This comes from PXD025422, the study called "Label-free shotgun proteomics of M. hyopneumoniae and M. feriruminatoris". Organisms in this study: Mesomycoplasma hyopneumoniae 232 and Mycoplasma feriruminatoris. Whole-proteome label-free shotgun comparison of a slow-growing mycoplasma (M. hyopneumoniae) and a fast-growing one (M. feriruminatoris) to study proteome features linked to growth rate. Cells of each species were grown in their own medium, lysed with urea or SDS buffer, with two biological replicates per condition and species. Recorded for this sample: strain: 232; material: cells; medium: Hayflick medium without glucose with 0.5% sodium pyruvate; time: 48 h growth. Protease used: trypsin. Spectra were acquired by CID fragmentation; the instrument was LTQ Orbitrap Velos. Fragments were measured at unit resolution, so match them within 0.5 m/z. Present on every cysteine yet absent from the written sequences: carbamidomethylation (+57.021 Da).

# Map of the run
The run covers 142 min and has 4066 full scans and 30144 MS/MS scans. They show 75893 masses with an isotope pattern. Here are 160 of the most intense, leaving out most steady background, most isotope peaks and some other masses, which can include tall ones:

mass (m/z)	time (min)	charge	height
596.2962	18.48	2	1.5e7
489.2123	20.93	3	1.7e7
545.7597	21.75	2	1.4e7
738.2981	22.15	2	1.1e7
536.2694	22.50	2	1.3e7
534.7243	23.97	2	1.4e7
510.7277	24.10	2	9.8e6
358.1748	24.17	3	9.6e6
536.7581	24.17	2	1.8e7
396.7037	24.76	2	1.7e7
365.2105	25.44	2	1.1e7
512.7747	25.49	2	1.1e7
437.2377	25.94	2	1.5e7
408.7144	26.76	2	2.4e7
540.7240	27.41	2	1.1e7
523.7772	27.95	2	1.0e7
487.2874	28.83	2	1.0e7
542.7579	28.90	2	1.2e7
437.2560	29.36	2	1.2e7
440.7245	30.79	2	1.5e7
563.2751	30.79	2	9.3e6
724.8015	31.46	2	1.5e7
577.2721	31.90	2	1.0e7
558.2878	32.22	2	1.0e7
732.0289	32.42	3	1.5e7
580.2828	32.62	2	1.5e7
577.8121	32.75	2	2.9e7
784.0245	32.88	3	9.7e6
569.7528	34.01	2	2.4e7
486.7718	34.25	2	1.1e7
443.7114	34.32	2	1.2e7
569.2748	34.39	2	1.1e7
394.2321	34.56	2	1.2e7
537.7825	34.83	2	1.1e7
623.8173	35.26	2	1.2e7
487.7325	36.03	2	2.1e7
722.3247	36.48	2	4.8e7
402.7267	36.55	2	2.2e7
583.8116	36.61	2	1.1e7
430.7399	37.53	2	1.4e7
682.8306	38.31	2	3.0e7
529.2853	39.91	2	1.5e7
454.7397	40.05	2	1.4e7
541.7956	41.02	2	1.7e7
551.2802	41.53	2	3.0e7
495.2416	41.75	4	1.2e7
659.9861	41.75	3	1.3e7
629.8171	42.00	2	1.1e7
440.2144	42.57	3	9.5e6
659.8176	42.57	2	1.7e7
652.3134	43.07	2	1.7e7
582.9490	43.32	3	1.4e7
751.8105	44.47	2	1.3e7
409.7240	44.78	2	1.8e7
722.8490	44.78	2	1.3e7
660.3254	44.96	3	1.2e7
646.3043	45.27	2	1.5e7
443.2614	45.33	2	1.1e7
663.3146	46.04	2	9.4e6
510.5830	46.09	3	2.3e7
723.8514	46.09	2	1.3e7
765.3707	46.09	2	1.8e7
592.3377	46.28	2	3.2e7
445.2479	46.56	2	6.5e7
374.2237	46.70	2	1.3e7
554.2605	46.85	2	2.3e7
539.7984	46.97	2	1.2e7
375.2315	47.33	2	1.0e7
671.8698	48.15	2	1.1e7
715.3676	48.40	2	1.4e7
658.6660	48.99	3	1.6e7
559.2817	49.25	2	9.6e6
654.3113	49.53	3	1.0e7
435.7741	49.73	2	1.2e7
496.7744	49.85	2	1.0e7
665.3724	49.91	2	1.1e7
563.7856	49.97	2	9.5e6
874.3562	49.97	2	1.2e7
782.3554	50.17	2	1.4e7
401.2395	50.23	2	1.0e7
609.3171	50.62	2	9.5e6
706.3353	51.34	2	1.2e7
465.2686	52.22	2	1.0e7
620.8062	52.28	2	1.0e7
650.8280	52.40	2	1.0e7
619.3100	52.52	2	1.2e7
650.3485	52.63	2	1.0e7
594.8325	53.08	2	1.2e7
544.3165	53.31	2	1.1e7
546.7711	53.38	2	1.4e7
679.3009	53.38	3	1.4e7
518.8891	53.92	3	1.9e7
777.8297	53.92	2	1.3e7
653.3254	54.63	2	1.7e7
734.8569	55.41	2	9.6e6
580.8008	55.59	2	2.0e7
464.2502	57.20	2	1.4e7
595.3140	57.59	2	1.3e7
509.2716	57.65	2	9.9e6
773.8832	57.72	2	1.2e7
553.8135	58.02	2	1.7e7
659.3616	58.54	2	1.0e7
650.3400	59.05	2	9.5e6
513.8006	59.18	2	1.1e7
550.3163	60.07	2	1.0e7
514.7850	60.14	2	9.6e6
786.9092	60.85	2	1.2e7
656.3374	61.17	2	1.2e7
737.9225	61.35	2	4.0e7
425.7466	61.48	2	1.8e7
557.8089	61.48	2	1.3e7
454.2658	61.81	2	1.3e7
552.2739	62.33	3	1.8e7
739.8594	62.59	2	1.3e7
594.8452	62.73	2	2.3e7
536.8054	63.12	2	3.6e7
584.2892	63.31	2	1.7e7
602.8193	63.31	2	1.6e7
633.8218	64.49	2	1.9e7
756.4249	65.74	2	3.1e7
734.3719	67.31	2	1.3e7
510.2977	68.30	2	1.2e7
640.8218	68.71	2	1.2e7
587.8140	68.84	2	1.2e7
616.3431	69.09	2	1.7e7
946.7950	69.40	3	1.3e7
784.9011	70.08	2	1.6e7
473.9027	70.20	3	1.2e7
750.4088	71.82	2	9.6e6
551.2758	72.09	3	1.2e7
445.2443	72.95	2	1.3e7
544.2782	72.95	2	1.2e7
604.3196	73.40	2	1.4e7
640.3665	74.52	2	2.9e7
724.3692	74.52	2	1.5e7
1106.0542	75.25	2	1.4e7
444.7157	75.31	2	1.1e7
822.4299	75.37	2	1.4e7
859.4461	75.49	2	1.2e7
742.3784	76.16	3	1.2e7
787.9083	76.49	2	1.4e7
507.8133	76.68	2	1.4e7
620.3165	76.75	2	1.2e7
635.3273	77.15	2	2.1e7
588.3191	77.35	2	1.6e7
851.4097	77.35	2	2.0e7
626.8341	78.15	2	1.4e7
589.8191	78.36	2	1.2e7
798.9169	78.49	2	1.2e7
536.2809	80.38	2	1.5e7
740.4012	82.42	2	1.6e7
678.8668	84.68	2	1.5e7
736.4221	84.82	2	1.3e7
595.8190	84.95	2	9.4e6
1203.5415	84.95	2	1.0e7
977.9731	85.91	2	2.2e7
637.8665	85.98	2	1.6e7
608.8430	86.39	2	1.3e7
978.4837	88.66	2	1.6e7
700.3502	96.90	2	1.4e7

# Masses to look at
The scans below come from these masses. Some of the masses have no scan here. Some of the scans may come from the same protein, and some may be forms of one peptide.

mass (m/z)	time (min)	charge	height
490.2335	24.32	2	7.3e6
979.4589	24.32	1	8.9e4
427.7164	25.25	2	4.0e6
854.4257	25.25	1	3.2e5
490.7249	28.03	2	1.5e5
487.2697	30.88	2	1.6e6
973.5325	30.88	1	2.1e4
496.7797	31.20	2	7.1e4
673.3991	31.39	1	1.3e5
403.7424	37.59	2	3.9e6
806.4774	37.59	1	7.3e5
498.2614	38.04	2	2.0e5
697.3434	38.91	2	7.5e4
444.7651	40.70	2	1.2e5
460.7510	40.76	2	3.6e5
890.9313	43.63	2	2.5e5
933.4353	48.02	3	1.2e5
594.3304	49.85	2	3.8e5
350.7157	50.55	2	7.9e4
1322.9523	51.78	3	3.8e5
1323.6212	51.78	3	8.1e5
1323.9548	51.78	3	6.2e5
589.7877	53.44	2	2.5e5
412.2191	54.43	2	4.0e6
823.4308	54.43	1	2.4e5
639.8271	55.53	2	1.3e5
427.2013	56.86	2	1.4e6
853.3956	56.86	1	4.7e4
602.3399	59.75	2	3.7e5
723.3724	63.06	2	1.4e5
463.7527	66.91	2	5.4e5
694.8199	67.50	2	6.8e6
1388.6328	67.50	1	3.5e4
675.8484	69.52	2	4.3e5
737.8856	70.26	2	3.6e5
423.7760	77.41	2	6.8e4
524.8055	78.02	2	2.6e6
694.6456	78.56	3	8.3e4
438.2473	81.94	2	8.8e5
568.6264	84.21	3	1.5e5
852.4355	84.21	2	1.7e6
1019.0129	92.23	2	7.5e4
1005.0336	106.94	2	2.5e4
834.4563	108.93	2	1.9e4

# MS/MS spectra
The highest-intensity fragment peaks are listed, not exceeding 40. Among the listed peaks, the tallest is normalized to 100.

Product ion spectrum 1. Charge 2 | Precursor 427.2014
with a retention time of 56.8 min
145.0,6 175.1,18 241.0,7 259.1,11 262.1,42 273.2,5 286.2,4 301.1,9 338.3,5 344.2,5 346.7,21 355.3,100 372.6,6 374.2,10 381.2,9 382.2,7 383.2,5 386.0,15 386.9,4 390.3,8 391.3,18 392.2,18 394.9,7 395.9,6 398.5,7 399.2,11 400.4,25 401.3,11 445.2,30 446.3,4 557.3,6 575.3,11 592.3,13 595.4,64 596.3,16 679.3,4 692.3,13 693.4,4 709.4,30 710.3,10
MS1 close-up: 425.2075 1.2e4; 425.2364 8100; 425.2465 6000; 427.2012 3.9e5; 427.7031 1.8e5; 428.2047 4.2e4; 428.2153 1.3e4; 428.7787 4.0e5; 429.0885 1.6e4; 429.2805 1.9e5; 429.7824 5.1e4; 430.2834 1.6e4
Ranked matches:
1. GSNWFSR (prob. 0.99)
Annotated peaks: 175.1 is y1 | 262.1 is y2 | 595.4 is y4 | 709.4 is y5 | 355.3 is y5 2+ | 145.0 is b2 | 259.1 is b3 | 445.2 is b4 | 592.3 is b5 | 679.3 is b6 | 391.3 is y3-H2O | 392.2 is y3-NH3 | 692.3 is y5-NH3 | 241.0 is b3-H2O | 575.3 is b5-NH3 | 446.3 is b4 M+1 | 596.3 is y4 M+1 | 693.4 is y5-NH3 M+1 | 710.3 is y5 M+1

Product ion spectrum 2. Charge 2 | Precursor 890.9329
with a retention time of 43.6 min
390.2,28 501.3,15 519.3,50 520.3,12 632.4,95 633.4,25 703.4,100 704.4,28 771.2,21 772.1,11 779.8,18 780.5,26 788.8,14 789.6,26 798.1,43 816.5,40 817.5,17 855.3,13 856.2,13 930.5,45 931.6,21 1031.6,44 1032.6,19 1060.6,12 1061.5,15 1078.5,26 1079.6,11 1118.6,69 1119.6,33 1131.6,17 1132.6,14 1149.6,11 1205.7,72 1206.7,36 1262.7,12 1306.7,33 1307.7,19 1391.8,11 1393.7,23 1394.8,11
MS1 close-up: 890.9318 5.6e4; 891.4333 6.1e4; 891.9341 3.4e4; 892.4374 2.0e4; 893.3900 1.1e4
Ranked matches:
1. SVSNSTSSTNLALENEK (prob. 0.99)
Annotated peaks: 390.2 is y3 | 519.3 is y4 | 632.4 is y5 | 703.4 is y6 | 816.5 is y7 | 930.5 is y8 | 1031.6 is y9 | 1118.6 is y10 | 1205.7 is y11 | 1306.7 is y12 | 1393.7 is y13 | 798.1 is y15 2+ | 1078.5 is b11 | 1149.6 is b12 | 1262.7 is b13 | 1391.8 is b14 | 501.3 is y4-H2O | 1060.6 is b11-H2O | 1061.5 is b11-NH3 | 1131.6 is b12-H2O | 520.3 is y4 M+1 | 633.4 is y5 M+1 | 704.4 is y6 M+1 | 817.5 is y7 M+1 | 931.6 is y8 M+1 | 1032.6 is y9 M+1 | 1079.6 is b11 M+1 | 1119.6 is y10 M+1 | 1206.7 is y11 M+1 | 1307.7 is y12 M+1 | 1394.8 is y13 M+1

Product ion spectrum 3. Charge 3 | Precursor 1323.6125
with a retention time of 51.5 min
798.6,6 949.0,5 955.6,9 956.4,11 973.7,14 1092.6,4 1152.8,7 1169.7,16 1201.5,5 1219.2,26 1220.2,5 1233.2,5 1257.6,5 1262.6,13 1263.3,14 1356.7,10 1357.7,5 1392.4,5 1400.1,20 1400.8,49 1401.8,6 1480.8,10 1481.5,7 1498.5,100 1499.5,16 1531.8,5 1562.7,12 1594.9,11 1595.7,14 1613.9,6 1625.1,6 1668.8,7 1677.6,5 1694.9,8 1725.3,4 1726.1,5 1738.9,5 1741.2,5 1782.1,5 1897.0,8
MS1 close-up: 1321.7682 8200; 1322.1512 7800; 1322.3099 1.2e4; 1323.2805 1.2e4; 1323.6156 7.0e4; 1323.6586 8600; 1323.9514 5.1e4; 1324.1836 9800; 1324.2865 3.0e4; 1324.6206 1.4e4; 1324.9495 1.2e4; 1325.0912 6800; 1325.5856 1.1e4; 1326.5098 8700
Ranked matches:
1. GQSQSQQTQPVSTSSPQTSQNSVSNSTSSTN[Deamidated]LALENEK as its M+1 isotope (prob. 0.65)
2. GQSQSQQTQPVSTSSPQTSQN[Deamidated]SVSNSTSSTNLALENEK as its M+1 isotope (prob. 0.10)
3. GQSQSQQTQPVSTSSPQTSQN[Deamidated]SVSNSTSSTNLALEN[Deamidated]EK (prob. 0.05)
4. none of these (prob. 0.20)
Annotated peaks (top candidate): 1595.7 is y15 | 1694.9 is y16 | 1782.1 is y17 | 1219.2 is y23 2+ | 1262.6 is y24 2+ | 1356.7 is y26 2+ | 1400.1 is y27 2+ | 1498.5 is y29 2+ | 1741.2 is y33 2+ | 1169.7 is b11 | 1531.8 is b15 | 1668.8 is b33 2+ | 1725.3 is b34 2+ | 955.6 is b9-H2O | 956.4 is b9-NH3 | 1152.8 is b11-NH3 | 1738.9 is b17-H2O

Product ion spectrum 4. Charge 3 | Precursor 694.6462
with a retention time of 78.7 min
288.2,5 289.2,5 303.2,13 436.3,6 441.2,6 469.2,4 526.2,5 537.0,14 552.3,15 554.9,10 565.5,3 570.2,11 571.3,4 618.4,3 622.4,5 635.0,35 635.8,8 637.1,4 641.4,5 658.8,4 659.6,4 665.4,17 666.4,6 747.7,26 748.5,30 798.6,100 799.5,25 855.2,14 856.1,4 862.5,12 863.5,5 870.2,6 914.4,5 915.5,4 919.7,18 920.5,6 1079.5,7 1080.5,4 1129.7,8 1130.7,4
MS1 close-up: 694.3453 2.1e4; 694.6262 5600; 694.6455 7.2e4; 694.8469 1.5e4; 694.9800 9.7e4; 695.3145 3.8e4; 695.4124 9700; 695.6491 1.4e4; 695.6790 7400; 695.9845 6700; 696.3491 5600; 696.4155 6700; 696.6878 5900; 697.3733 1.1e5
Ranked matches:
1. EDEITILCGHYEGFDQR (prob. 0.99)
Annotated peaks: 303.2 is y2 | 565.5 is y4 | 622.4 is y5 | 914.4 is y7 | 526.2 is y8 2+ | 554.9 is y9 2+ | 635.0 is y10 2+ | 747.7 is y12 2+ | 798.6 is y13 2+ | 855.2 is y14 2+ | 919.7 is y15 2+ | 469.2 is b4-H2O | 570.2 is b5-H2O | 571.3 is b5-H2O M+1

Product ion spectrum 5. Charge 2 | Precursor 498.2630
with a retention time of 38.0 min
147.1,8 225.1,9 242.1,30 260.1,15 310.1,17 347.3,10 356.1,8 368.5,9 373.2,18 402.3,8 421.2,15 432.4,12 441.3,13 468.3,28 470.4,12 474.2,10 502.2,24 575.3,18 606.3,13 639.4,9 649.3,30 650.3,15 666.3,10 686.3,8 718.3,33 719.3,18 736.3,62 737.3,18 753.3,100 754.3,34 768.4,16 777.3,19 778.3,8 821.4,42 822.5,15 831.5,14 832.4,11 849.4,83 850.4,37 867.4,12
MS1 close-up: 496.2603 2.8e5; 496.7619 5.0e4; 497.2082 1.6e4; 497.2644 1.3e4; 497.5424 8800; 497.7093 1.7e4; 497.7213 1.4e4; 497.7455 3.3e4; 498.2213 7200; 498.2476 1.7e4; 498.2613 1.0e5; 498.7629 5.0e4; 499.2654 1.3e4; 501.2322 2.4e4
Ranked matches:
1. RSEEFSLK (prob. 0.85)
2. none of these (prob. 0.15)
Annotated peaks: 147.1 is y1 | 260.1 is y2 | 347.3 is y3 | 373.2 is b3 | 502.2 is b4 | 649.3 is b5 | 736.3 is b6 | 849.4 is b7 | 242.1 is y2-H2O | 606.3 is y5-NH3 | 356.1 is b3-NH3 | 718.3 is b6-H2O | 831.5 is b7-H2O | 474.2 is a4 | 650.3 is b5 M+1 | 719.3 is b6-H2O M+1 | 737.3 is b6 M+1 | 850.4 is b7 M+1

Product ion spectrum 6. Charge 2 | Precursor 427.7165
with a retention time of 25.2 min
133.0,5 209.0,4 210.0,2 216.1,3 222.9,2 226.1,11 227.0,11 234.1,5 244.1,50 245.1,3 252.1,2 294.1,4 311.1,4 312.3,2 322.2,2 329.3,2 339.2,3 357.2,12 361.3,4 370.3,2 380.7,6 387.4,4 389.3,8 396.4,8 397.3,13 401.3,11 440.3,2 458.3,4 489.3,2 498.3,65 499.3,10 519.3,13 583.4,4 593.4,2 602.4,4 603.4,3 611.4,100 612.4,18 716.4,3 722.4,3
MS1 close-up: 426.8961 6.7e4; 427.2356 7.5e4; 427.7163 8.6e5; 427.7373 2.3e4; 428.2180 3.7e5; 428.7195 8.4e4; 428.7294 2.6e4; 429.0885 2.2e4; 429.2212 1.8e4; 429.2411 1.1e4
Ranked matches:
1. DQITYSK (prob. 0.99)
Annotated peaks: 234.1 is y2 | 397.3 is y3 | 498.3 is y4 | 611.4 is y5 | 244.1 is b2 | 357.2 is b3 | 458.3 is b4 | 722.4 is y6-NH3 | 226.1 is b2-H2O | 227.0 is b2-NH3 | 339.2 is b3-H2O | 440.3 is b4-H2O | 329.3 is a3 | 499.3 is y4 M+1 | 612.4 is y5 M+1

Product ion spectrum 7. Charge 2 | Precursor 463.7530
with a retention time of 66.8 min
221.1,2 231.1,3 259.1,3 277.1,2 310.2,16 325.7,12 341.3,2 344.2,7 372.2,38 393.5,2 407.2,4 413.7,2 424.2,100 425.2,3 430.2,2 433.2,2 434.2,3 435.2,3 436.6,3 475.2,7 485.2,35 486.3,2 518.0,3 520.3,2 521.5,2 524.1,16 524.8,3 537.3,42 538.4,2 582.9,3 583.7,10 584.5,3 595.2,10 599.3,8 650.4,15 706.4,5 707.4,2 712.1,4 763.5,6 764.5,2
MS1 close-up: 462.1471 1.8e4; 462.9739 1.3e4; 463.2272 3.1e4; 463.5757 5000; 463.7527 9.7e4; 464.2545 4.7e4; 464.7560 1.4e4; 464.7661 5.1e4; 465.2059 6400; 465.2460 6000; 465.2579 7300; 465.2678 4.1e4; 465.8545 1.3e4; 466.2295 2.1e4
Ranked matches:
1. EFLINYK (prob. 0.75)
2. none of these (prob. 0.25)
Annotated peaks: 310.2 is y2 | 424.2 is y3 | 537.3 is y4 | 650.4 is y5 | 325.7 is y5 2+ | 277.1 is b2 | 407.2 is y3-NH3 | 520.3 is y4-NH3 | 259.1 is b2-H2O | 372.2 is b3-H2O | 485.2 is b4-H2O | 599.3 is b5-H2O | 763.5 is b6-NH3 | 425.2 is y3 M+1 | 486.3 is b4-H2O M+1 | 538.4 is y4 M+1 | 764.5 is b6-NH3 M+1

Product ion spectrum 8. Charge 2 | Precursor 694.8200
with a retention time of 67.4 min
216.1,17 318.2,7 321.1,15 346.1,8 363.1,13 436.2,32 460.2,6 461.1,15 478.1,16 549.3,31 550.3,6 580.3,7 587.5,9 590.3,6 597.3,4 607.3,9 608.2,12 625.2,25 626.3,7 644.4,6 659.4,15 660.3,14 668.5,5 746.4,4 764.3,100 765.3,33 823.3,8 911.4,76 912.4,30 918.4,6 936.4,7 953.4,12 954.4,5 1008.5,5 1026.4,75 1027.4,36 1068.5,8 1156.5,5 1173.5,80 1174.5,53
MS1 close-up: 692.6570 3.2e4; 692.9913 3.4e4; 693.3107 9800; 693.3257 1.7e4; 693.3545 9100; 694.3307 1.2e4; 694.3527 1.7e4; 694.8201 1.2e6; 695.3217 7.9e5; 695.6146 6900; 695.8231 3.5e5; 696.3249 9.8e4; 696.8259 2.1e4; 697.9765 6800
Ranked matches:
1. TNFDFSQIDSSK (prob. 0.99)
Annotated peaks: 321.1 is y3 | 436.2 is y4 | 549.3 is y5 | 764.3 is y7 | 911.4 is y8 | 1026.4 is y9 | 1173.5 is y10 | 587.5 is y10 2+ | 644.4 is y11 2+ | 216.1 is b2 | 363.1 is b3 | 478.1 is b4 | 625.2 is b5 | 953.4 is b8 | 1068.5 is b9 | 659.4 is y6-H2O | 746.4 is y7-H2O | 1008.5 is y9-H2O | 1156.5 is y10-NH3 | 346.1 is b3-NH3 | 460.2 is b4-H2O | 461.1 is b4-NH3 | 607.3 is b5-H2O | 608.2 is b5-NH3 | 823.3 is b7-NH3 | 936.4 is b8-NH3 | 597.3 is a5 | 550.3 is y5 M+1 | 626.3 is b5 M+1 | 765.3 is y7 M+1 | 912.4 is y8 M+1 | 954.4 is b8 M+1 | 1027.4 is y9 M+1 | 1174.5 is y10 M+1

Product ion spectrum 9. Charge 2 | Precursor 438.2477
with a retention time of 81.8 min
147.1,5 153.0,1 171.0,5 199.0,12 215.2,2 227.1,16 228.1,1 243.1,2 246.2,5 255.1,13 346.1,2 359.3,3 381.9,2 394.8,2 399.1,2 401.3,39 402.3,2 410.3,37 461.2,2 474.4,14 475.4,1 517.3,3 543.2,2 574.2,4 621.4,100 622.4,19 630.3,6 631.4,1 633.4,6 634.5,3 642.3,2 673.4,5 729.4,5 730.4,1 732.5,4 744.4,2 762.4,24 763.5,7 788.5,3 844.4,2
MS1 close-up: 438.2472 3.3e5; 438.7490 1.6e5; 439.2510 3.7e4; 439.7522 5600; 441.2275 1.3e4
Ranked matches: not identified

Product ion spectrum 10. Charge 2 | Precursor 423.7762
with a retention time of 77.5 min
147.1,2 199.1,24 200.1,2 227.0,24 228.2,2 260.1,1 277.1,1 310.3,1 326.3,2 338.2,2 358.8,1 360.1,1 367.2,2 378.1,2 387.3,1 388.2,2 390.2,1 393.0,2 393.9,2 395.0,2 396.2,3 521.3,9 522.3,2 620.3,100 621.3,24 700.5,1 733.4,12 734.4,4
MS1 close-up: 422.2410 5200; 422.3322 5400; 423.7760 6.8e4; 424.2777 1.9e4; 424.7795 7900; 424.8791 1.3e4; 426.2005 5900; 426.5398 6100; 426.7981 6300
Ranked matches:
1. ILVNFLK (prob. 0.99)
Annotated peaks: 147.1 is y1 | 260.1 is y2 | 521.3 is y4 | 620.3 is y5 | 733.4 is y6 | 367.2 is y6 2+ | 227.0 is b2 | 326.3 is b3 | 199.1 is a2 | 522.3 is y4 M+1 | 621.3 is y5 M+1 | 734.4 is y6 M+1

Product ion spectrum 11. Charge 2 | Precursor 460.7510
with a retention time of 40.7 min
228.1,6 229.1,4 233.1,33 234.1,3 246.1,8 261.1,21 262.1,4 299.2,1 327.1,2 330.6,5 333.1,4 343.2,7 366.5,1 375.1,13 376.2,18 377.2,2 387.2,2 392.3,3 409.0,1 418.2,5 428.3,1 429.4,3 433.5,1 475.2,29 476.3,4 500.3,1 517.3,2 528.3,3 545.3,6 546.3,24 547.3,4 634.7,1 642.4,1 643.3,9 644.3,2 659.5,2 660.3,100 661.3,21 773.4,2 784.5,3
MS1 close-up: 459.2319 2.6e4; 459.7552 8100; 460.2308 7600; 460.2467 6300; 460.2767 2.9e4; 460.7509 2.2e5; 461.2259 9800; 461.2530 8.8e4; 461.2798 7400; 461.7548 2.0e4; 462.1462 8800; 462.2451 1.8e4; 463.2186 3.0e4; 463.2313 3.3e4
Ranked matches:
1. FLNAVNSR (prob. 0.99)
Annotated peaks: 262.1 is y2 | 376.2 is y3 | 475.2 is y4 | 546.3 is y5 | 660.3 is y6 | 330.6 is y6 2+ | 773.4 is y7 | 387.2 is y7 2+ | 261.1 is b2 | 375.1 is b3 | 545.3 is b5 | 643.3 is y6-NH3 | 233.1 is a2 | 418.2 is a4 | 377.2 is y3 M+1 | 476.3 is y4 M+1 | 547.3 is y5 M+1 | 644.3 is y6-NH3 M+1 | 661.3 is y6 M+1

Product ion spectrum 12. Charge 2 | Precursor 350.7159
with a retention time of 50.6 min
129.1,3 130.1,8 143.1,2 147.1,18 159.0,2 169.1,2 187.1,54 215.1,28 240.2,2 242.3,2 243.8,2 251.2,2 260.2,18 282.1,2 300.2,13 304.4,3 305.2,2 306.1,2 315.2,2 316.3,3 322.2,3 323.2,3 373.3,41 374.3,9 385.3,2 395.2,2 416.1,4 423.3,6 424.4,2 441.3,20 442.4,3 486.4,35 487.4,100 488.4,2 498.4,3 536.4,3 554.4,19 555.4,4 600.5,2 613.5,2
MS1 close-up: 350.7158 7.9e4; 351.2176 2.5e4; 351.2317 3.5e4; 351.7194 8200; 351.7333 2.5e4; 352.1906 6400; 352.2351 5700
Ranked matches: unknown

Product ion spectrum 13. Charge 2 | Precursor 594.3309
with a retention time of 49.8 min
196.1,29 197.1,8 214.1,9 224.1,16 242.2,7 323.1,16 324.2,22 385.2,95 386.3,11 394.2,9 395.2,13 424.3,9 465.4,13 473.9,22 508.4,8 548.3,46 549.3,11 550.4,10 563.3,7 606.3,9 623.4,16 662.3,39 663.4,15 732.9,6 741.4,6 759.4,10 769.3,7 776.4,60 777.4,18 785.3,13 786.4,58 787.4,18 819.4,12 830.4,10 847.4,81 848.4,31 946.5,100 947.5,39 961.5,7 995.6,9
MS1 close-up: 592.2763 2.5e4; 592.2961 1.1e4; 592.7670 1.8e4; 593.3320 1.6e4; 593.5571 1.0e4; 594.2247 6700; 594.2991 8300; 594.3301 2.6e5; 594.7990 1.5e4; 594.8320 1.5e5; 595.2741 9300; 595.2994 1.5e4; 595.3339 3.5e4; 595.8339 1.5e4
Ranked matches:
1. QIVANNYPIR (prob. 0.99)
Annotated peaks: 385.2 is y3 | 548.3 is y4 | 662.3 is y5 | 776.4 is y6 | 847.4 is y7 | 424.3 is y7 2+ | 946.5 is y8 | 473.9 is y8 2+ | 242.2 is b2 | 759.4 is y6-NH3 | 830.4 is y7-NH3 | 224.1 is b2-H2O | 323.1 is b3-H2O | 324.2 is b3-NH3 | 394.2 is b4-H2O | 395.2 is b4-NH3 | 508.4 is b5-H2O | 623.4 is b6-NH3 | 785.3 is b7-H2O | 786.4 is b7-NH3 | 995.6 is b9-H2O | 214.1 is a2 | 386.3 is y3 M+1 | 549.3 is y4 M+1 | 663.4 is y5 M+1 | 777.4 is y6 M+1 | 787.4 is b7-NH3 M+1 | 848.4 is y7 M+1 | 947.5 is y8 M+1

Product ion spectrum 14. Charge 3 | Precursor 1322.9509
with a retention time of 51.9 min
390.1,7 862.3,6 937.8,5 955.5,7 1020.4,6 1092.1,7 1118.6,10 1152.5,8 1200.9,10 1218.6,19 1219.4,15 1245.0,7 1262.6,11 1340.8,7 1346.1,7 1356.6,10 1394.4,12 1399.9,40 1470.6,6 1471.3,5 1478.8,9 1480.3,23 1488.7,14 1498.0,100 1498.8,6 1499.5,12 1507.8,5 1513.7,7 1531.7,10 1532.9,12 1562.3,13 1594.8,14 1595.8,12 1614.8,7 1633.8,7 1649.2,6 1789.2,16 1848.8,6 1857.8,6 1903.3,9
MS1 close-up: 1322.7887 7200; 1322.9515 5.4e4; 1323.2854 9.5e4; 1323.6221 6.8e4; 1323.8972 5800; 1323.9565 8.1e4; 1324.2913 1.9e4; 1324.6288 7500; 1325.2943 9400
Ranked matches:
1. GQSQSQQTQPVSTSSPQTSQNSVSNSTSSTNLALENEK (prob. 0.60)
2. none of these (prob. 0.40)
Annotated peaks: 390.1 is y3 | 1118.6 is y10 | 1507.8 is y14 | 1594.8 is y15 | 1218.6 is y23 2+ | 1356.6 is y26 2+ | 1399.9 is y27 2+ | 1498.0 is y29 2+ | 1531.7 is b15 | 1857.8 is b18 | 1789.2 is b35 2+ | 1488.7 is y29-H2O 2+ | 955.5 is b9-H2O | 1152.5 is b11-NH3 | 1340.8 is b13-NH3 | 1513.7 is b15-H2O | 1595.8 is y15 M+1

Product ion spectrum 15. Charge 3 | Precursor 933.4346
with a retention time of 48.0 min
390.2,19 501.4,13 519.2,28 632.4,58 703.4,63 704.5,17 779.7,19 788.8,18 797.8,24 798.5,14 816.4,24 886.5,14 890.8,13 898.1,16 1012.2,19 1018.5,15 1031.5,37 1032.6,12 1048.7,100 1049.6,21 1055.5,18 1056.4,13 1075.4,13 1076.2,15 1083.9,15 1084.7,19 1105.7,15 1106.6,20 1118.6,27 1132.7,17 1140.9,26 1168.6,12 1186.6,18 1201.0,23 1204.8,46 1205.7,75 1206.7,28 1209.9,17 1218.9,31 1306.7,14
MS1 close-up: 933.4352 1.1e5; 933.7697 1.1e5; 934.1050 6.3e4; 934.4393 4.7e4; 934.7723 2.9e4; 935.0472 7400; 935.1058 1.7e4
Against scan 2, the neutral mass is about 1017.43 Da heavier. The peaks in common include that scan's y4, y5, y6, y7, y9, y10, y11 and y12.
Ranked matches:
1. STSSPQTSQNSVSNSTSSTNLALENEK (prob. 0.99)
Annotated peaks: 390.2 is y3 | 519.2 is y4 | 632.4 is y5 | 703.4 is y6 | 816.4 is y7 | 1031.5 is y9 | 1118.6 is y10 | 1205.7 is y11 | 1306.7 is y12 | 1012.2 is y19 2+ | 1055.5 is y20 2+ | 1218.9 is y23 2+ | 1018.5 is b10 | 1048.7 is b21 2+ | 1083.9 is b22 2+ | 1140.9 is b23 2+ | 886.5 is b9-H2O | 1186.6 is b12-H2O | 797.8 is y15 2+ or b16 2+ | 1204.8 is b24 2+ or b12 | 704.5 is y6 M+1 | 1032.6 is y9 M+1 | 1206.7 is y11 M+1

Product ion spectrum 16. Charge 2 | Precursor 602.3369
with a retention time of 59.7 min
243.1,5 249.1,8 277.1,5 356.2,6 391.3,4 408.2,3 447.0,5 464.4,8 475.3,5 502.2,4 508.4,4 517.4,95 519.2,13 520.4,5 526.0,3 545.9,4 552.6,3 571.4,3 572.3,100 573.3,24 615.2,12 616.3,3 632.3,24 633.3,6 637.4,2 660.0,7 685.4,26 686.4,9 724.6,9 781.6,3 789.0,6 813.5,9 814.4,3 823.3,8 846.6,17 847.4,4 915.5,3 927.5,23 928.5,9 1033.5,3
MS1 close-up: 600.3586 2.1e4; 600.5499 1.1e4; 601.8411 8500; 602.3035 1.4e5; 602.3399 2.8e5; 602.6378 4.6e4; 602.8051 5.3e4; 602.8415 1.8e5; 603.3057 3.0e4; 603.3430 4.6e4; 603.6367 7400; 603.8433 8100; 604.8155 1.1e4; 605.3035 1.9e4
Ranked matches:
1. YLNQIPSQLK (prob. 0.90)
Annotated peaks: 475.3 is y4 | 572.3 is y5 | 685.4 is y6 | 813.5 is y7 | 927.5 is y8 | 464.4 is y8 2+ | 277.1 is b2 | 391.3 is b3 | 519.2 is b4 | 632.3 is b5 | 243.1 is y2-NH3 | 502.2 is b4-NH3 | 615.2 is b5-NH3 | 249.1 is a2 | 573.3 is y5 M+1 | 616.3 is b5-NH3 M+1 | 633.3 is b5 M+1 | 686.4 is y6 M+1 | 814.4 is y7 M+1 | 928.5 is y8 M+1

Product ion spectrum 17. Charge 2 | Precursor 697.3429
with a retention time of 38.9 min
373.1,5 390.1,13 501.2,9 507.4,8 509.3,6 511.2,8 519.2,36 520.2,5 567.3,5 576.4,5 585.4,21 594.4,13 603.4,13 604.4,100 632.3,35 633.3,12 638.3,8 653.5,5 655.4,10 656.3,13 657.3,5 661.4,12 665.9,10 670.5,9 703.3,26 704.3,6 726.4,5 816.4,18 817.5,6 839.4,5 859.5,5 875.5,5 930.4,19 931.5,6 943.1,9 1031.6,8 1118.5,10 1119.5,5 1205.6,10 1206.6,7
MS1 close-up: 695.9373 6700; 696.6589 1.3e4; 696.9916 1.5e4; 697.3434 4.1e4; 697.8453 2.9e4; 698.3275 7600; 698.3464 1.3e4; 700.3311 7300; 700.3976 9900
Relative to scan 2, the neutral mass is about 387.18 Da lighter. Shared peaks include scan 2's y3, y4, y5, y6, y7, y8, y9 and y11. Moved by the same mass: that scan's b13 to 875.5 (b9 here).
Ranked matches:
1. STSSTNLALENEK (prob. 0.99)
Annotated peaks: 390.1 is y3 | 519.2 is y4 | 632.3 is y5 | 703.3 is y6 | 816.4 is y7 | 930.4 is y8 | 1031.6 is y9 | 1205.6 is y11 | 603.4 is y11 2+ | 875.5 is b9 | 373.1 is y3-NH3 | 501.2 is y4-H2O | 507.4 is y9-H2O 2+ | 594.4 is y11-H2O 2+ | 1118.5 is y10 or b11 | 520.2 is y4 M+1 | 633.3 is y5 M+1 | 704.3 is y6 M+1 | 817.5 is y7 M+1 | 931.5 is y8 M+1 | 1206.6 is y11 M+1

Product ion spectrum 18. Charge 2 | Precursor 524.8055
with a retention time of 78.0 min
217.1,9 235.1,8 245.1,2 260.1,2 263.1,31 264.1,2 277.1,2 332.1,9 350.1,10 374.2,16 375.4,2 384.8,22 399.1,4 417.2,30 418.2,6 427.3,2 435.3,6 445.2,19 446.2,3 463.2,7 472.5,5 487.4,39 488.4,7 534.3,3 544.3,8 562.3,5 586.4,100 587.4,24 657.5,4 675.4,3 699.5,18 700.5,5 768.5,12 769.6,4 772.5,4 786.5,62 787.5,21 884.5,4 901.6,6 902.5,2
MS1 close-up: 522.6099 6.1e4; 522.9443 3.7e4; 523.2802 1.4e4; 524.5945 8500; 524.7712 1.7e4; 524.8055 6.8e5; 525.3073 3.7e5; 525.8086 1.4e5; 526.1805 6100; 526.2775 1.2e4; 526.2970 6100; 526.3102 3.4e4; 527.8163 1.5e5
Ranked matches:
1. FDSIVLNLK (prob. 0.99)
Annotated peaks: 260.1 is y2 | 374.2 is y3 | 487.4 is y4 | 586.4 is y5 | 699.5 is y6 | 786.5 is y7 | 901.6 is y8 | 263.1 is b2 | 350.1 is b3 | 463.2 is b4 | 562.3 is b5 | 675.4 is b6 | 902.5 is b8 | 768.5 is y7-H2O | 384.8 is y7-H2O 2+ | 245.1 is b2-H2O | 332.1 is b3-H2O | 445.2 is b4-H2O | 544.3 is b5-H2O | 657.5 is b6-H2O | 772.5 is b7-NH3 | 235.1 is a2 | 435.3 is a4 | 534.3 is a5 | 375.4 is y3 M+1 | 488.4 is y4 M+1 | 587.4 is y5 M+1 | 700.5 is y6 M+1 | 769.6 is y7-H2O M+1 | 787.5 is y7 M+1

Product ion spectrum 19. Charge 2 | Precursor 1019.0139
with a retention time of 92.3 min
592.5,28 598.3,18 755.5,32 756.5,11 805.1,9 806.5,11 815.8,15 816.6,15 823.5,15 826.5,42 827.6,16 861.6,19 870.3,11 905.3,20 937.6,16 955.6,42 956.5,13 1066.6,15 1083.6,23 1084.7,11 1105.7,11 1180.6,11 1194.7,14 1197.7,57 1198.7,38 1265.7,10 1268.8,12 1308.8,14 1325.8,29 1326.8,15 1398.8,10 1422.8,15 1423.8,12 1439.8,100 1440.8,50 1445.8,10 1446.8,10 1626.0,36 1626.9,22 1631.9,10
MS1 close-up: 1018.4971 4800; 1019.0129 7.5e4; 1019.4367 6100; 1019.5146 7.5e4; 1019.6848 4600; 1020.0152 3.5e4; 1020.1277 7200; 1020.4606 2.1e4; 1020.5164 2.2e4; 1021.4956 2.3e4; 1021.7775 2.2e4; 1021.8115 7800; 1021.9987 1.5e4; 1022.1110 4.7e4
Ranked matches:
1. LANLWNQNQEAYNAFLK (prob. 0.99)
Annotated peaks: 592.5 is y5 | 755.5 is y6 | 826.5 is y7 | 955.6 is y8 | 1083.6 is y9 | 1197.7 is y10 | 1325.8 is y11 | 1439.8 is y12 | 1626.0 is y13 | 870.3 is y14 2+ | 598.3 is b5 | 1445.8 is b12 | 1066.6 is y9-NH3 | 1180.6 is y10-NH3 | 1422.8 is y12-NH3 | 823.5 is b7-NH3 | 1194.7 is b10-NH3 | 1265.7 is b11-NH3 | 937.6 is b8-NH3 or y8-H2O | 756.5 is y6 M+1 | 827.6 is y7 M+1 | 956.5 is y8 M+1 | 1084.7 is y9 M+1 | 1198.7 is y10 M+1 | 1326.8 is y11 M+1 | 1423.8 is y12-NH3 M+1 | 1440.8 is y12 M+1 | 1446.8 is b12 M+1 | 1626.9 is y13 M+1

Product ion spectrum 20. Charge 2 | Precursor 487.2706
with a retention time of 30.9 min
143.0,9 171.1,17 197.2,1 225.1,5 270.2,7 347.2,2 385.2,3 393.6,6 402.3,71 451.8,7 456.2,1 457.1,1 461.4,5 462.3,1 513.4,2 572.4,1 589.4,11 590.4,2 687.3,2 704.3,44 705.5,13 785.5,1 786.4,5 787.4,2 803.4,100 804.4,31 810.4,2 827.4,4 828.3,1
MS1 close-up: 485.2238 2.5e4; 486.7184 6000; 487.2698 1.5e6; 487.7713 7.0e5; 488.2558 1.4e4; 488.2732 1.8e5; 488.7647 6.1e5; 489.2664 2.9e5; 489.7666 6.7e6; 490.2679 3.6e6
Ranked matches:
1. AVVDQNSIK (prob. 0.99)
Annotated peaks: 347.2 is y3 | 461.4 is y4 | 589.4 is y5 | 704.3 is y6 | 803.4 is y7 | 402.3 is y7 2+ | 451.8 is y8 2+ | 171.1 is b2 | 270.2 is b3 | 385.2 is b4 | 827.4 is b8 | 687.3 is y6-NH3 | 785.5 is y7-H2O | 786.4 is y7-NH3 | 810.4 is b8-NH3 | 143.0 is a2 | 462.3 is y4 M+1 | 590.4 is y5 M+1 | 705.5 is y6 M+1 | 787.4 is y7-NH3 M+1 | 804.4 is y7 M+1 | 828.3 is b8 M+1

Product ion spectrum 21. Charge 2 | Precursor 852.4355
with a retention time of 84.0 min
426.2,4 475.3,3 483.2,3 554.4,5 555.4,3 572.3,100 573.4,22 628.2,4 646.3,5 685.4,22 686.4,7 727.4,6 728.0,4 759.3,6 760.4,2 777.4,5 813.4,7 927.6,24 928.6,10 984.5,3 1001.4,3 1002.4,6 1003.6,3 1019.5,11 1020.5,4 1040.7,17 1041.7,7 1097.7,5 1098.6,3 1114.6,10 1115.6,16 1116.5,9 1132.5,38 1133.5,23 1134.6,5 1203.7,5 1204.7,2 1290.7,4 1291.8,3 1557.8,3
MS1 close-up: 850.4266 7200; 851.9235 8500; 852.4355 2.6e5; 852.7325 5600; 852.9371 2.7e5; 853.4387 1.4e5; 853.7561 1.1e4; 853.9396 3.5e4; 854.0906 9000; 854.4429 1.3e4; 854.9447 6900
Against scan 16, this peptide measures about 500.20 Da heavier. The peaks in common include that scan's y4, y5, y6, y7 and y8. Shifted by that mass: that scan's b2 to 777.4 (b6 here), b4 to 1019.5 (b8 here), b5 to 1132.5 (b9 here).
Ranked matches:
1. SYYSYLNQIPSQLK (prob. 0.99)
Annotated peaks: 475.3 is y4 | 572.3 is y5 | 685.4 is y6 | 813.4 is y7 | 927.6 is y8 | 1040.7 is y9 | 1203.7 is y10 | 1290.7 is y11 | 727.4 is y12 2+ | 777.4 is b6 | 1019.5 is b8 | 1132.5 is b9 | 1557.8 is b13 | 554.4 is y5-H2O | 483.2 is b4-H2O | 646.3 is b5-H2O | 759.3 is b6-H2O | 1001.4 is b8-H2O | 1002.4 is b8-NH3 | 1114.6 is b9-H2O | 1115.6 is b9-NH3 | 573.4 is y5 M+1 | 686.4 is y6 M+1 | 760.4 is b6-H2O M+1 | 928.6 is y8 M+1 | 1003.6 is b8-NH3 M+1 | 1020.5 is b8 M+1 | 1041.7 is y9 M+1 | 1116.5 is b9-NH3 M+1 | 1133.5 is b9 M+1 | 1204.7 is y10 M+1 | 1291.8 is y11 M+1

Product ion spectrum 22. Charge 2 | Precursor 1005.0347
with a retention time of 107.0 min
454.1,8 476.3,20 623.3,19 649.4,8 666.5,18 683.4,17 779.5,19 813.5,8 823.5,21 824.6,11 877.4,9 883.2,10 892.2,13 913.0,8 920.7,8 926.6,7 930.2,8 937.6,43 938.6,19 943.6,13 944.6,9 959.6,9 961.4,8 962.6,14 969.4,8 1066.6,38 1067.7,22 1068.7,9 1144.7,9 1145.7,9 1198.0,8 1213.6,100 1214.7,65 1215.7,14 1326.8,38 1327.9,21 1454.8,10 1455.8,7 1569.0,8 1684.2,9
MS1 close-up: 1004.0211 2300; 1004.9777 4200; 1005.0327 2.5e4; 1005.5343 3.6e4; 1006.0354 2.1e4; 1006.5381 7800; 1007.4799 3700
Ranked matches:
1. IIVDNQIFENSLFSELK (prob. 0.99)
Annotated peaks: 476.3 is y4 | 623.3 is y5 | 823.5 is y7 | 937.6 is y8 | 1066.6 is y9 | 1213.6 is y10 | 1326.8 is y11 | 1454.8 is y12 | 1569.0 is y13 | 892.2 is y15 2+ | 683.4 is b6 | 943.6 is b8 | 920.7 is y8-NH3 | 666.5 is b6-NH3 | 779.5 is b7-NH3 | 926.6 is b8-NH3 | 824.6 is y7 M+1 | 938.6 is y8 M+1 | 944.6 is b8 M+1 | 1067.7 is y9 M+1 | 1214.7 is y10 M+1 | 1327.9 is y11 M+1 | 1455.8 is y12 M+1

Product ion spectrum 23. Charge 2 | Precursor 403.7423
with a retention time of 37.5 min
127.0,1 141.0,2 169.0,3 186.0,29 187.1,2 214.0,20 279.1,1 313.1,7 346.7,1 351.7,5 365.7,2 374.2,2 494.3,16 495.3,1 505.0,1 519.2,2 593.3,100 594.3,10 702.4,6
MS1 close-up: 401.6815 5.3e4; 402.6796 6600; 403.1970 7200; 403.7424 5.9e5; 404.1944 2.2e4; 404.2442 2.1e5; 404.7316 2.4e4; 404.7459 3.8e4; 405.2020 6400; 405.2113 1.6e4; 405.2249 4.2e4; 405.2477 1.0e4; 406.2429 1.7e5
Ranked matches:
1. NVVIYAK (prob. 0.98)
Annotated peaks: 494.3 is y4 | 593.3 is y5 | 214.0 is b2 | 313.1 is b3 | 186.0 is a2 | 495.3 is y4 M+1 | 594.3 is y5 M+1

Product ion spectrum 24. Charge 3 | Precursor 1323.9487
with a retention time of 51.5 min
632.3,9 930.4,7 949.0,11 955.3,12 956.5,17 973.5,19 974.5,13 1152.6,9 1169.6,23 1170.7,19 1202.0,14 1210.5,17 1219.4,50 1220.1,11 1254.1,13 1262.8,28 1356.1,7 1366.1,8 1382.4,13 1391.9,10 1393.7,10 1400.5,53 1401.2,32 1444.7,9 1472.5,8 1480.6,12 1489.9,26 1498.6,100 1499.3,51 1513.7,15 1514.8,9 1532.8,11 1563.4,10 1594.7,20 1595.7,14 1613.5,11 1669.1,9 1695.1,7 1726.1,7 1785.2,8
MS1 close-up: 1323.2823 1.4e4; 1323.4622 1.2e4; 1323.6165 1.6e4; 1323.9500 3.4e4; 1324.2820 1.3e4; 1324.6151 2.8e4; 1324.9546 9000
Ranked matches:
1. GQSQSQQTQPVSTSSPQTSQNSVSN[Deamidated]STSSTNLALENEK as its M+2 isotope (prob. 0.35)
2. GQSQSQQTQPVSTSSPQTSQN[Deamidated]SVSNSTSSTNLALENEK as its M+2 isotope (prob. 0.35)
3. GQSQSQQTQPVSTSSPQ[Deamidated]TSQNSVSNSTSSTNLALENEK as its M+2 isotope (prob. 0.10)
4. GQSQSQQTQPVSTSSPQTSQ[Deamidated]NSVSNSTSSTNLALENEK as its M+2 isotope (prob. 0.10)
Annotated peaks (top candidate): 632.3 is y5 | 930.4 is y8 | 1393.7 is y13 | 1695.1 is y16 | 1219.4 is y23 2+ | 1262.8 is y24 2+ | 1400.5 is y27 2+ | 1498.6 is y29 2+ | 973.5 is b9 | 1169.6 is b11 | 1444.7 is b14 | 1382.4 is b27 2+ | 1669.1 is b33 2+ | 955.3 is b9-H2O | 956.5 is b9-NH3 | 1152.6 is b11-NH3 | 1513.7 is b15-H2O | 1254.1 is y24-NH3 2+ or y24-H2O 2+ | 974.5 is b9 M+1 | 1514.8 is b15-H2O M+1

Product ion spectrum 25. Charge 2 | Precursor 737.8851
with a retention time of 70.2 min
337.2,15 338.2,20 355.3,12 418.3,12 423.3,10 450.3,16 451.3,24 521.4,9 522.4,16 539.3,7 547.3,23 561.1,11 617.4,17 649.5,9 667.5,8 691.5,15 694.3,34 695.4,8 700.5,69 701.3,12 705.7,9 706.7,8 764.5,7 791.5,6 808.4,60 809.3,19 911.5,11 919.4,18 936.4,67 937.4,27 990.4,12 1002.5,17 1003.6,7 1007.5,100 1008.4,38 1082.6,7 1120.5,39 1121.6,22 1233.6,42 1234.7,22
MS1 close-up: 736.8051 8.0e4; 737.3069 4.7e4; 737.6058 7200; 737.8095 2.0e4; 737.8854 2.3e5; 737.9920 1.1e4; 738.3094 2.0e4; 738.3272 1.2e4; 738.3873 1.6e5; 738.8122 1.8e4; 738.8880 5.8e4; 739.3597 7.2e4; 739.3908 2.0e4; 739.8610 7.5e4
Ranked matches:
1. QILLAQNFENER (prob. 0.99)
Annotated peaks: 418.3 is y3 | 547.3 is y4 | 694.3 is y5 | 808.4 is y6 | 936.4 is y7 | 1007.5 is y8 | 1120.5 is y9 | 561.1 is y9 2+ | 1233.6 is y10 | 617.4 is y10 2+ | 355.3 is b3 | 539.3 is b5 | 667.5 is b6 | 791.5 is y6-NH3 | 919.4 is y7-NH3 | 990.4 is y8-NH3 | 337.2 is b3-H2O | 338.2 is b3-NH3 | 450.3 is b4-H2O | 451.3 is b4-NH3 | 521.4 is b5-H2O | 522.4 is b5-NH3 | 649.5 is b6-H2O | 764.5 is b7-NH3 | 911.5 is b8-NH3 | 695.4 is y5 M+1 | 809.3 is y6 M+1 | 937.4 is y7 M+1 | 1008.4 is y8 M+1 | 1121.6 is y9 M+1 | 1234.7 is y10 M+1

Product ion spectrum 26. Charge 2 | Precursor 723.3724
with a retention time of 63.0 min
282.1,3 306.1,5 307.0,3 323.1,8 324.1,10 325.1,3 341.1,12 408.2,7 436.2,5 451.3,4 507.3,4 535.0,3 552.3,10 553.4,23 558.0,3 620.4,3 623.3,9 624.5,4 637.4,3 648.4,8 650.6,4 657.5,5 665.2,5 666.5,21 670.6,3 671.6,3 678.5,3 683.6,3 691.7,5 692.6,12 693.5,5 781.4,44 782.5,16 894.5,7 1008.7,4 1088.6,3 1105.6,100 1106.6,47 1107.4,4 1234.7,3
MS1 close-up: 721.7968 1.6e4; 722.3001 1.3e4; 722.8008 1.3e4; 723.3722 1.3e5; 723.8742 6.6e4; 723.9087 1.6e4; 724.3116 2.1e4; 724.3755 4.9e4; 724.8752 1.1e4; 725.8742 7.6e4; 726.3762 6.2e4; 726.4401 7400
Ranked matches:
1. NPEPNIASATYLR (prob. 0.99)
Annotated peaks: 451.3 is y3 | 623.3 is y5 | 781.4 is y7 | 1008.7 is y9 | 1105.6 is y10 | 553.4 is y10 2+ | 1234.7 is y11 | 666.5 is y12 2+ | 341.1 is b3 | 665.2 is b6 | 692.6 is y6-H2O | 1088.6 is y10-NH3 | 323.1 is b3-H2O | 324.1 is b3-NH3 | 648.4 is b6-NH3 | 637.4 is a6 | 552.3 is b5 or y4 | 624.5 is y5 M+1 | 782.5 is y7 M+1 | 1106.6 is y10 M+1

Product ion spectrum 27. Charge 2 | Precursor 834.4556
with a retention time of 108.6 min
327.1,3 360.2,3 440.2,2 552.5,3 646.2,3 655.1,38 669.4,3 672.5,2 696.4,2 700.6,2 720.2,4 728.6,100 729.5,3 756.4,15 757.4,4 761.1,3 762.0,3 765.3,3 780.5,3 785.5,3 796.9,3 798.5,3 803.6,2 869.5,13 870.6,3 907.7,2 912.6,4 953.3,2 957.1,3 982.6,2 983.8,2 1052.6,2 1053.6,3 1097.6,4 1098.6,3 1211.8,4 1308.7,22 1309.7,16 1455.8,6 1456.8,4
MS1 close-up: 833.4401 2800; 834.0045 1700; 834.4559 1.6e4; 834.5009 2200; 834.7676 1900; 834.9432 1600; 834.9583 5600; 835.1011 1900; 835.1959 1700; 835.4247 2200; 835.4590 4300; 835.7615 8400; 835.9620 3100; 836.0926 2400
Ranked matches:
1. IVFPNDILGFEYIK (prob. 0.99)
Annotated peaks: 552.5 is y4 | 756.4 is y6 | 869.5 is y7 | 982.6 is y8 | 1097.6 is y9 | 1211.8 is y10 | 1308.7 is y11 | 655.1 is y11 2+ | 1455.8 is y12 | 728.6 is y12 2+ | 360.2 is b3 | 912.6 is b8 | 669.4 is b6-NH3 | 757.4 is y6 M+1 | 870.6 is y7 M+1 | 1098.6 is y9 M+1 | 1309.7 is y11 M+1 | 1456.8 is y12 M+1

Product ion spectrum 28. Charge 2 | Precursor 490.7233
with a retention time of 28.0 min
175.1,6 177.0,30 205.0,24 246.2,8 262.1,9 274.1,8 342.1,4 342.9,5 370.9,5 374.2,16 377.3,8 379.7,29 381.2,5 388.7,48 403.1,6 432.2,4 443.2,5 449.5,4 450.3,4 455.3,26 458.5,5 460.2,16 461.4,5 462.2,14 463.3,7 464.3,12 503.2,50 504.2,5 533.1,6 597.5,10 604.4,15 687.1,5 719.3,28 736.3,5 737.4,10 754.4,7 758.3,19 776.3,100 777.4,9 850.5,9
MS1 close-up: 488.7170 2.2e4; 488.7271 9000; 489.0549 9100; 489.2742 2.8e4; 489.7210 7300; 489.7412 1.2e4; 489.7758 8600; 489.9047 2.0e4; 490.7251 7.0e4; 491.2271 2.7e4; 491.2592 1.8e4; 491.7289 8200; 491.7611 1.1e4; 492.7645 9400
Ranked matches:
1. GFGN[Deamidated]TEQAR (prob. 0.99)
Annotated peaks: 175.1 is y1 | 246.2 is y2 | 374.2 is y3 | 503.2 is y4 | 604.4 is y5 | 719.3 is y6 | 776.3 is y7 | 388.7 is y7 2+ | 462.2 is y8 2+ | 205.0 is b2 | 262.1 is b3 | 758.3 is y7-H2O | 379.7 is y7-H2O 2+ | 460.2 is b5-H2O | 177.0 is a2 | 461.4 is b5-H2O M+1 | 504.2 is y4 M+1 | 777.4 is y7 M+1

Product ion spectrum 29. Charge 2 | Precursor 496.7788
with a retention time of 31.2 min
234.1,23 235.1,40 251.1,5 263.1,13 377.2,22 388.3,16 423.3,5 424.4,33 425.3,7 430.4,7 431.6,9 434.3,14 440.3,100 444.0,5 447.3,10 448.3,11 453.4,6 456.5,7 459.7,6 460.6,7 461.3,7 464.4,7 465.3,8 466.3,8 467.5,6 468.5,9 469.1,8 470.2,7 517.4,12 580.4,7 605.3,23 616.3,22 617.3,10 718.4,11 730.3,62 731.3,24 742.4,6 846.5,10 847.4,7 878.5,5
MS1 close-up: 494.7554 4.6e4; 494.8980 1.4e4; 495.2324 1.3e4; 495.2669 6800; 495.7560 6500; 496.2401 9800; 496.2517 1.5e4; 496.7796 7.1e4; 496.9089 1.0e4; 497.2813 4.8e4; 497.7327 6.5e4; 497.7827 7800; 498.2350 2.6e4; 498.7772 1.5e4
Ranked matches: unidentified

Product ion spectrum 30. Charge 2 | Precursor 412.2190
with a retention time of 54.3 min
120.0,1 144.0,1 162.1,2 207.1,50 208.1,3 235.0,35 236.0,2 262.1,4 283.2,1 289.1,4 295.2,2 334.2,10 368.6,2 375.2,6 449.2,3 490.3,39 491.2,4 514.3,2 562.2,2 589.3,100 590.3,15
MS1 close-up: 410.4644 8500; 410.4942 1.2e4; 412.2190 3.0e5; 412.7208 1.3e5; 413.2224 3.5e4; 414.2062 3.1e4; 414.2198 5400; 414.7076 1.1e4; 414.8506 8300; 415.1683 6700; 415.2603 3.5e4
Ranked matches:
1. SFVDLSR (prob. 0.99)
Annotated peaks: 262.1 is y2 | 375.2 is y3 | 490.3 is y4 | 589.3 is y5 | 295.2 is y5 2+ | 368.6 is y6 2+ | 235.0 is b2 | 334.2 is b3 | 449.2 is b4 | 562.2 is b5 | 207.1 is a2 | 120.0 is imm(F) | 491.2 is y4 M+1 | 590.3 is y5 M+1

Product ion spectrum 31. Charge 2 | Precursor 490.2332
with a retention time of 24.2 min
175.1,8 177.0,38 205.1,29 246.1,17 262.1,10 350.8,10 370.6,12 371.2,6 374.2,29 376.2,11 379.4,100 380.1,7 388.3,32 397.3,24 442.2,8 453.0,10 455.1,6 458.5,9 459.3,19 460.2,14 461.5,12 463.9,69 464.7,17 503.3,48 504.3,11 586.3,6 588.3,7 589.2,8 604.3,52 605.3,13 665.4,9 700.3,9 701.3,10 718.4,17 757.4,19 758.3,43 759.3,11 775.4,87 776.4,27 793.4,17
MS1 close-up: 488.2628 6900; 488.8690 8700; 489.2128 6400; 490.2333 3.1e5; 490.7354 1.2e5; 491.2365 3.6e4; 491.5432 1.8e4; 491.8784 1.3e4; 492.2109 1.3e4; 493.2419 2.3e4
Against scan 28, this peptide measures about 0.98 Da lighter. The peaks in common include that scan's b2, b3, y1, y2, y3, y4, y5 and y7 2+.
Ranked matches:
1. GFGNTEQAR (prob. 0.99)
Annotated peaks: 175.1 is y1 | 246.1 is y2 | 374.2 is y3 | 503.3 is y4 | 604.3 is y5 | 718.4 is y6 | 775.4 is y7 | 388.3 is y7 2+ | 205.1 is b2 | 262.1 is b3 | 376.2 is b4 | 586.3 is y5-H2O | 700.3 is y6-H2O | 701.3 is y6-NH3 | 757.4 is y7-H2O | 758.3 is y7-NH3 | 459.3 is b5-H2O | 588.3 is b6-H2O | 589.2 is b6-NH3 | 177.0 is a2 | 504.3 is y4 M+1 | 605.3 is y5 M+1 | 759.3 is y7-NH3 M+1 | 776.4 is y7 M+1

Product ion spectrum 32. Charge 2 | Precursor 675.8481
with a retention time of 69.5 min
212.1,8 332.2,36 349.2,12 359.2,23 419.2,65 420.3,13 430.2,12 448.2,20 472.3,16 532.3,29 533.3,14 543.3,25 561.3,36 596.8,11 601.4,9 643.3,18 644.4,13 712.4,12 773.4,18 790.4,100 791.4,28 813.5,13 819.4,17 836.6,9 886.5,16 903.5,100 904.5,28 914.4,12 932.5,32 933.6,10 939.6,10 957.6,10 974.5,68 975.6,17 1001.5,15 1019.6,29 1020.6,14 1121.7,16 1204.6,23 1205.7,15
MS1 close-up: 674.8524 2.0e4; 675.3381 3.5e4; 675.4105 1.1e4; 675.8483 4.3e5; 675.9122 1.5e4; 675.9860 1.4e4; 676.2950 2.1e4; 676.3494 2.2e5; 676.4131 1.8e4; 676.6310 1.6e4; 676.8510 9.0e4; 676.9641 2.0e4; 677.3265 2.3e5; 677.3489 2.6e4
Ranked matches:
1. ASAFALEEISGQK (prob. 0.99)
Annotated peaks: 332.2 is y3 | 419.2 is y4 | 532.3 is y5 | 790.4 is y7 | 903.5 is y8 | 974.5 is y9 | 1121.7 is y10 | 596.8 is y11 2+ | 448.2 is b5 | 561.3 is b6 | 819.4 is b8 | 932.5 is b9 | 1019.6 is b10 | 1204.6 is b12 | 643.3 is y6-H2O | 773.4 is y7-NH3 | 886.5 is y8-NH3 | 212.1 is b3-H2O | 359.2 is b4-H2O | 430.2 is b5-H2O | 543.3 is b6-H2O | 914.4 is b9-H2O | 1001.5 is b10-H2O | 349.2 is a4 | 420.3 is y4 M+1 | 791.4 is y7 M+1 | 904.5 is y8 M+1 | 933.6 is b9 M+1 | 975.6 is y9 M+1 | 1020.6 is b10 M+1 | 1205.7 is b12 M+1

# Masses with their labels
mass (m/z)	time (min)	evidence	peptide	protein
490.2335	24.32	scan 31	GFGNTEQAR	P102
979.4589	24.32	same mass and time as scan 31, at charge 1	GFGNTEQAR	P102
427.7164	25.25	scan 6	DQITYSK	P102
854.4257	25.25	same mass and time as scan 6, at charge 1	DQITYSK	P102
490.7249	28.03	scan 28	GFGN[Deamidated]TEQAR	P102
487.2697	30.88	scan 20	AVVDQNSIK	P102
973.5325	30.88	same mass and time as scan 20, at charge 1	AVVDQNSIK	P102
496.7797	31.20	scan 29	not assigned	-
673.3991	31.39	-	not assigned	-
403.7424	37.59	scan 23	NVVIYAK	P102
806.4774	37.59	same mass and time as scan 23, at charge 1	NVVIYAK	P102
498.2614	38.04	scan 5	RSEEFSLK	tmcAL
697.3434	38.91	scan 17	STSSTNLALENEK	a variant or close relative of P102
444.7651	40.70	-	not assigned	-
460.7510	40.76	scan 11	FLNAVNSR	tmcAL
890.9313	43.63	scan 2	SVSNSTSSTNLALENEK	a variant or close relative of P102
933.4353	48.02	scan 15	STSSPQTSQNSVSNSTSSTNLALENEK	a variant or close relative of P102
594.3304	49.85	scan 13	QIVANNYPIR	tmcAL
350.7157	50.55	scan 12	not assigned	-
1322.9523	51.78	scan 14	GQSQSQQTQPVSTSSPQTSQNSVSNSTSSTNLALENEK (uncertain)	a variant or close relative of P102, if the peptide is right
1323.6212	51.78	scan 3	GQSQSQQTQPVSTSSPQTSQNSVSNSTSSTN[Deamidated]LALENEK as its M+1 isotope (uncertain)	a variant or close relative of P102, if the peptide is right
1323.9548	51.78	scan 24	GQSQSQQTQPVSTSSPQTSQNSVSN[Deamidated]STSSTNLALENEK as its M+2 isotope (uncertain)	a variant or close relative of P102
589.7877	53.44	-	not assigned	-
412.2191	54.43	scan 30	SFVDLSR	P102
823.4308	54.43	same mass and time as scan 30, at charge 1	SFVDLSR	P102
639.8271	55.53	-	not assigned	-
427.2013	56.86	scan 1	GSNWFSR	P102
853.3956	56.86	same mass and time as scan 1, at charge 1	GSNWFSR	P102
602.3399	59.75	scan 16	YLNQIPSQLK	P102
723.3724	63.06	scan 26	NPEPNIASATYLR	tmcAL
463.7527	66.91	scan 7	EFLINYK (uncertain)	-
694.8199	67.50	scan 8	TNFDFSQIDSSK	P102
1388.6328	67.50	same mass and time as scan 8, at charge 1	TNFDFSQIDSSK	P102
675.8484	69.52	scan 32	ASAFALEEISGQK	tmcAL
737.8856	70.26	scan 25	QILLAQNFENER	P102
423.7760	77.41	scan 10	ILVNFLK	atpH
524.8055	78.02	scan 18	FDSIVLNLK	P102
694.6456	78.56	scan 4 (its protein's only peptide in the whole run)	EDEITILCGHYEGFDQR	trmD (rests on one peptide)
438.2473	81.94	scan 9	not assigned	-
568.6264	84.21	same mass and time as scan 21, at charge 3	SYYSYLNQIPSQLK	P102
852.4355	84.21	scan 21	SYYSYLNQIPSQLK	P102
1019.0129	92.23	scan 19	LANLWNQNQEAYNAFLK	tmcAL
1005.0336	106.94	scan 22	IIVDNQIFENSLFSELK	atpH
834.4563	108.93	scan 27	IVFPNDILGFEYIK	tmcAL

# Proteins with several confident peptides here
- Scans 1, 2, 6, 8, 15, 16, 17, 18, 20, 21, 23, 24, 25, 28, 30 and 31: 15 peptides of Protein p102 (P102, Q601M0, Mesomycoplasma hyopneumoniae) or of its close relatives. Scans 3 and 14 may belong here too.
- Scans 5, 11, 13, 19, 26, 27 and 32: 7 peptides of tRNA(Met) cytidine acetate ligase (tmcAL, Q601T9, Mesomycoplasma hyopneumoniae). These scans cover residues 112-128, 140-176, 182-202 and 271-278 of its 317 residues.
- Scans 10 and 22: 2 peptides of ATP synthase subunit delta (atpH, Q601Z8, Mesomycoplasma hyopneumoniae). These scans cover residues 74-80 and 155-171 of its 187 residues.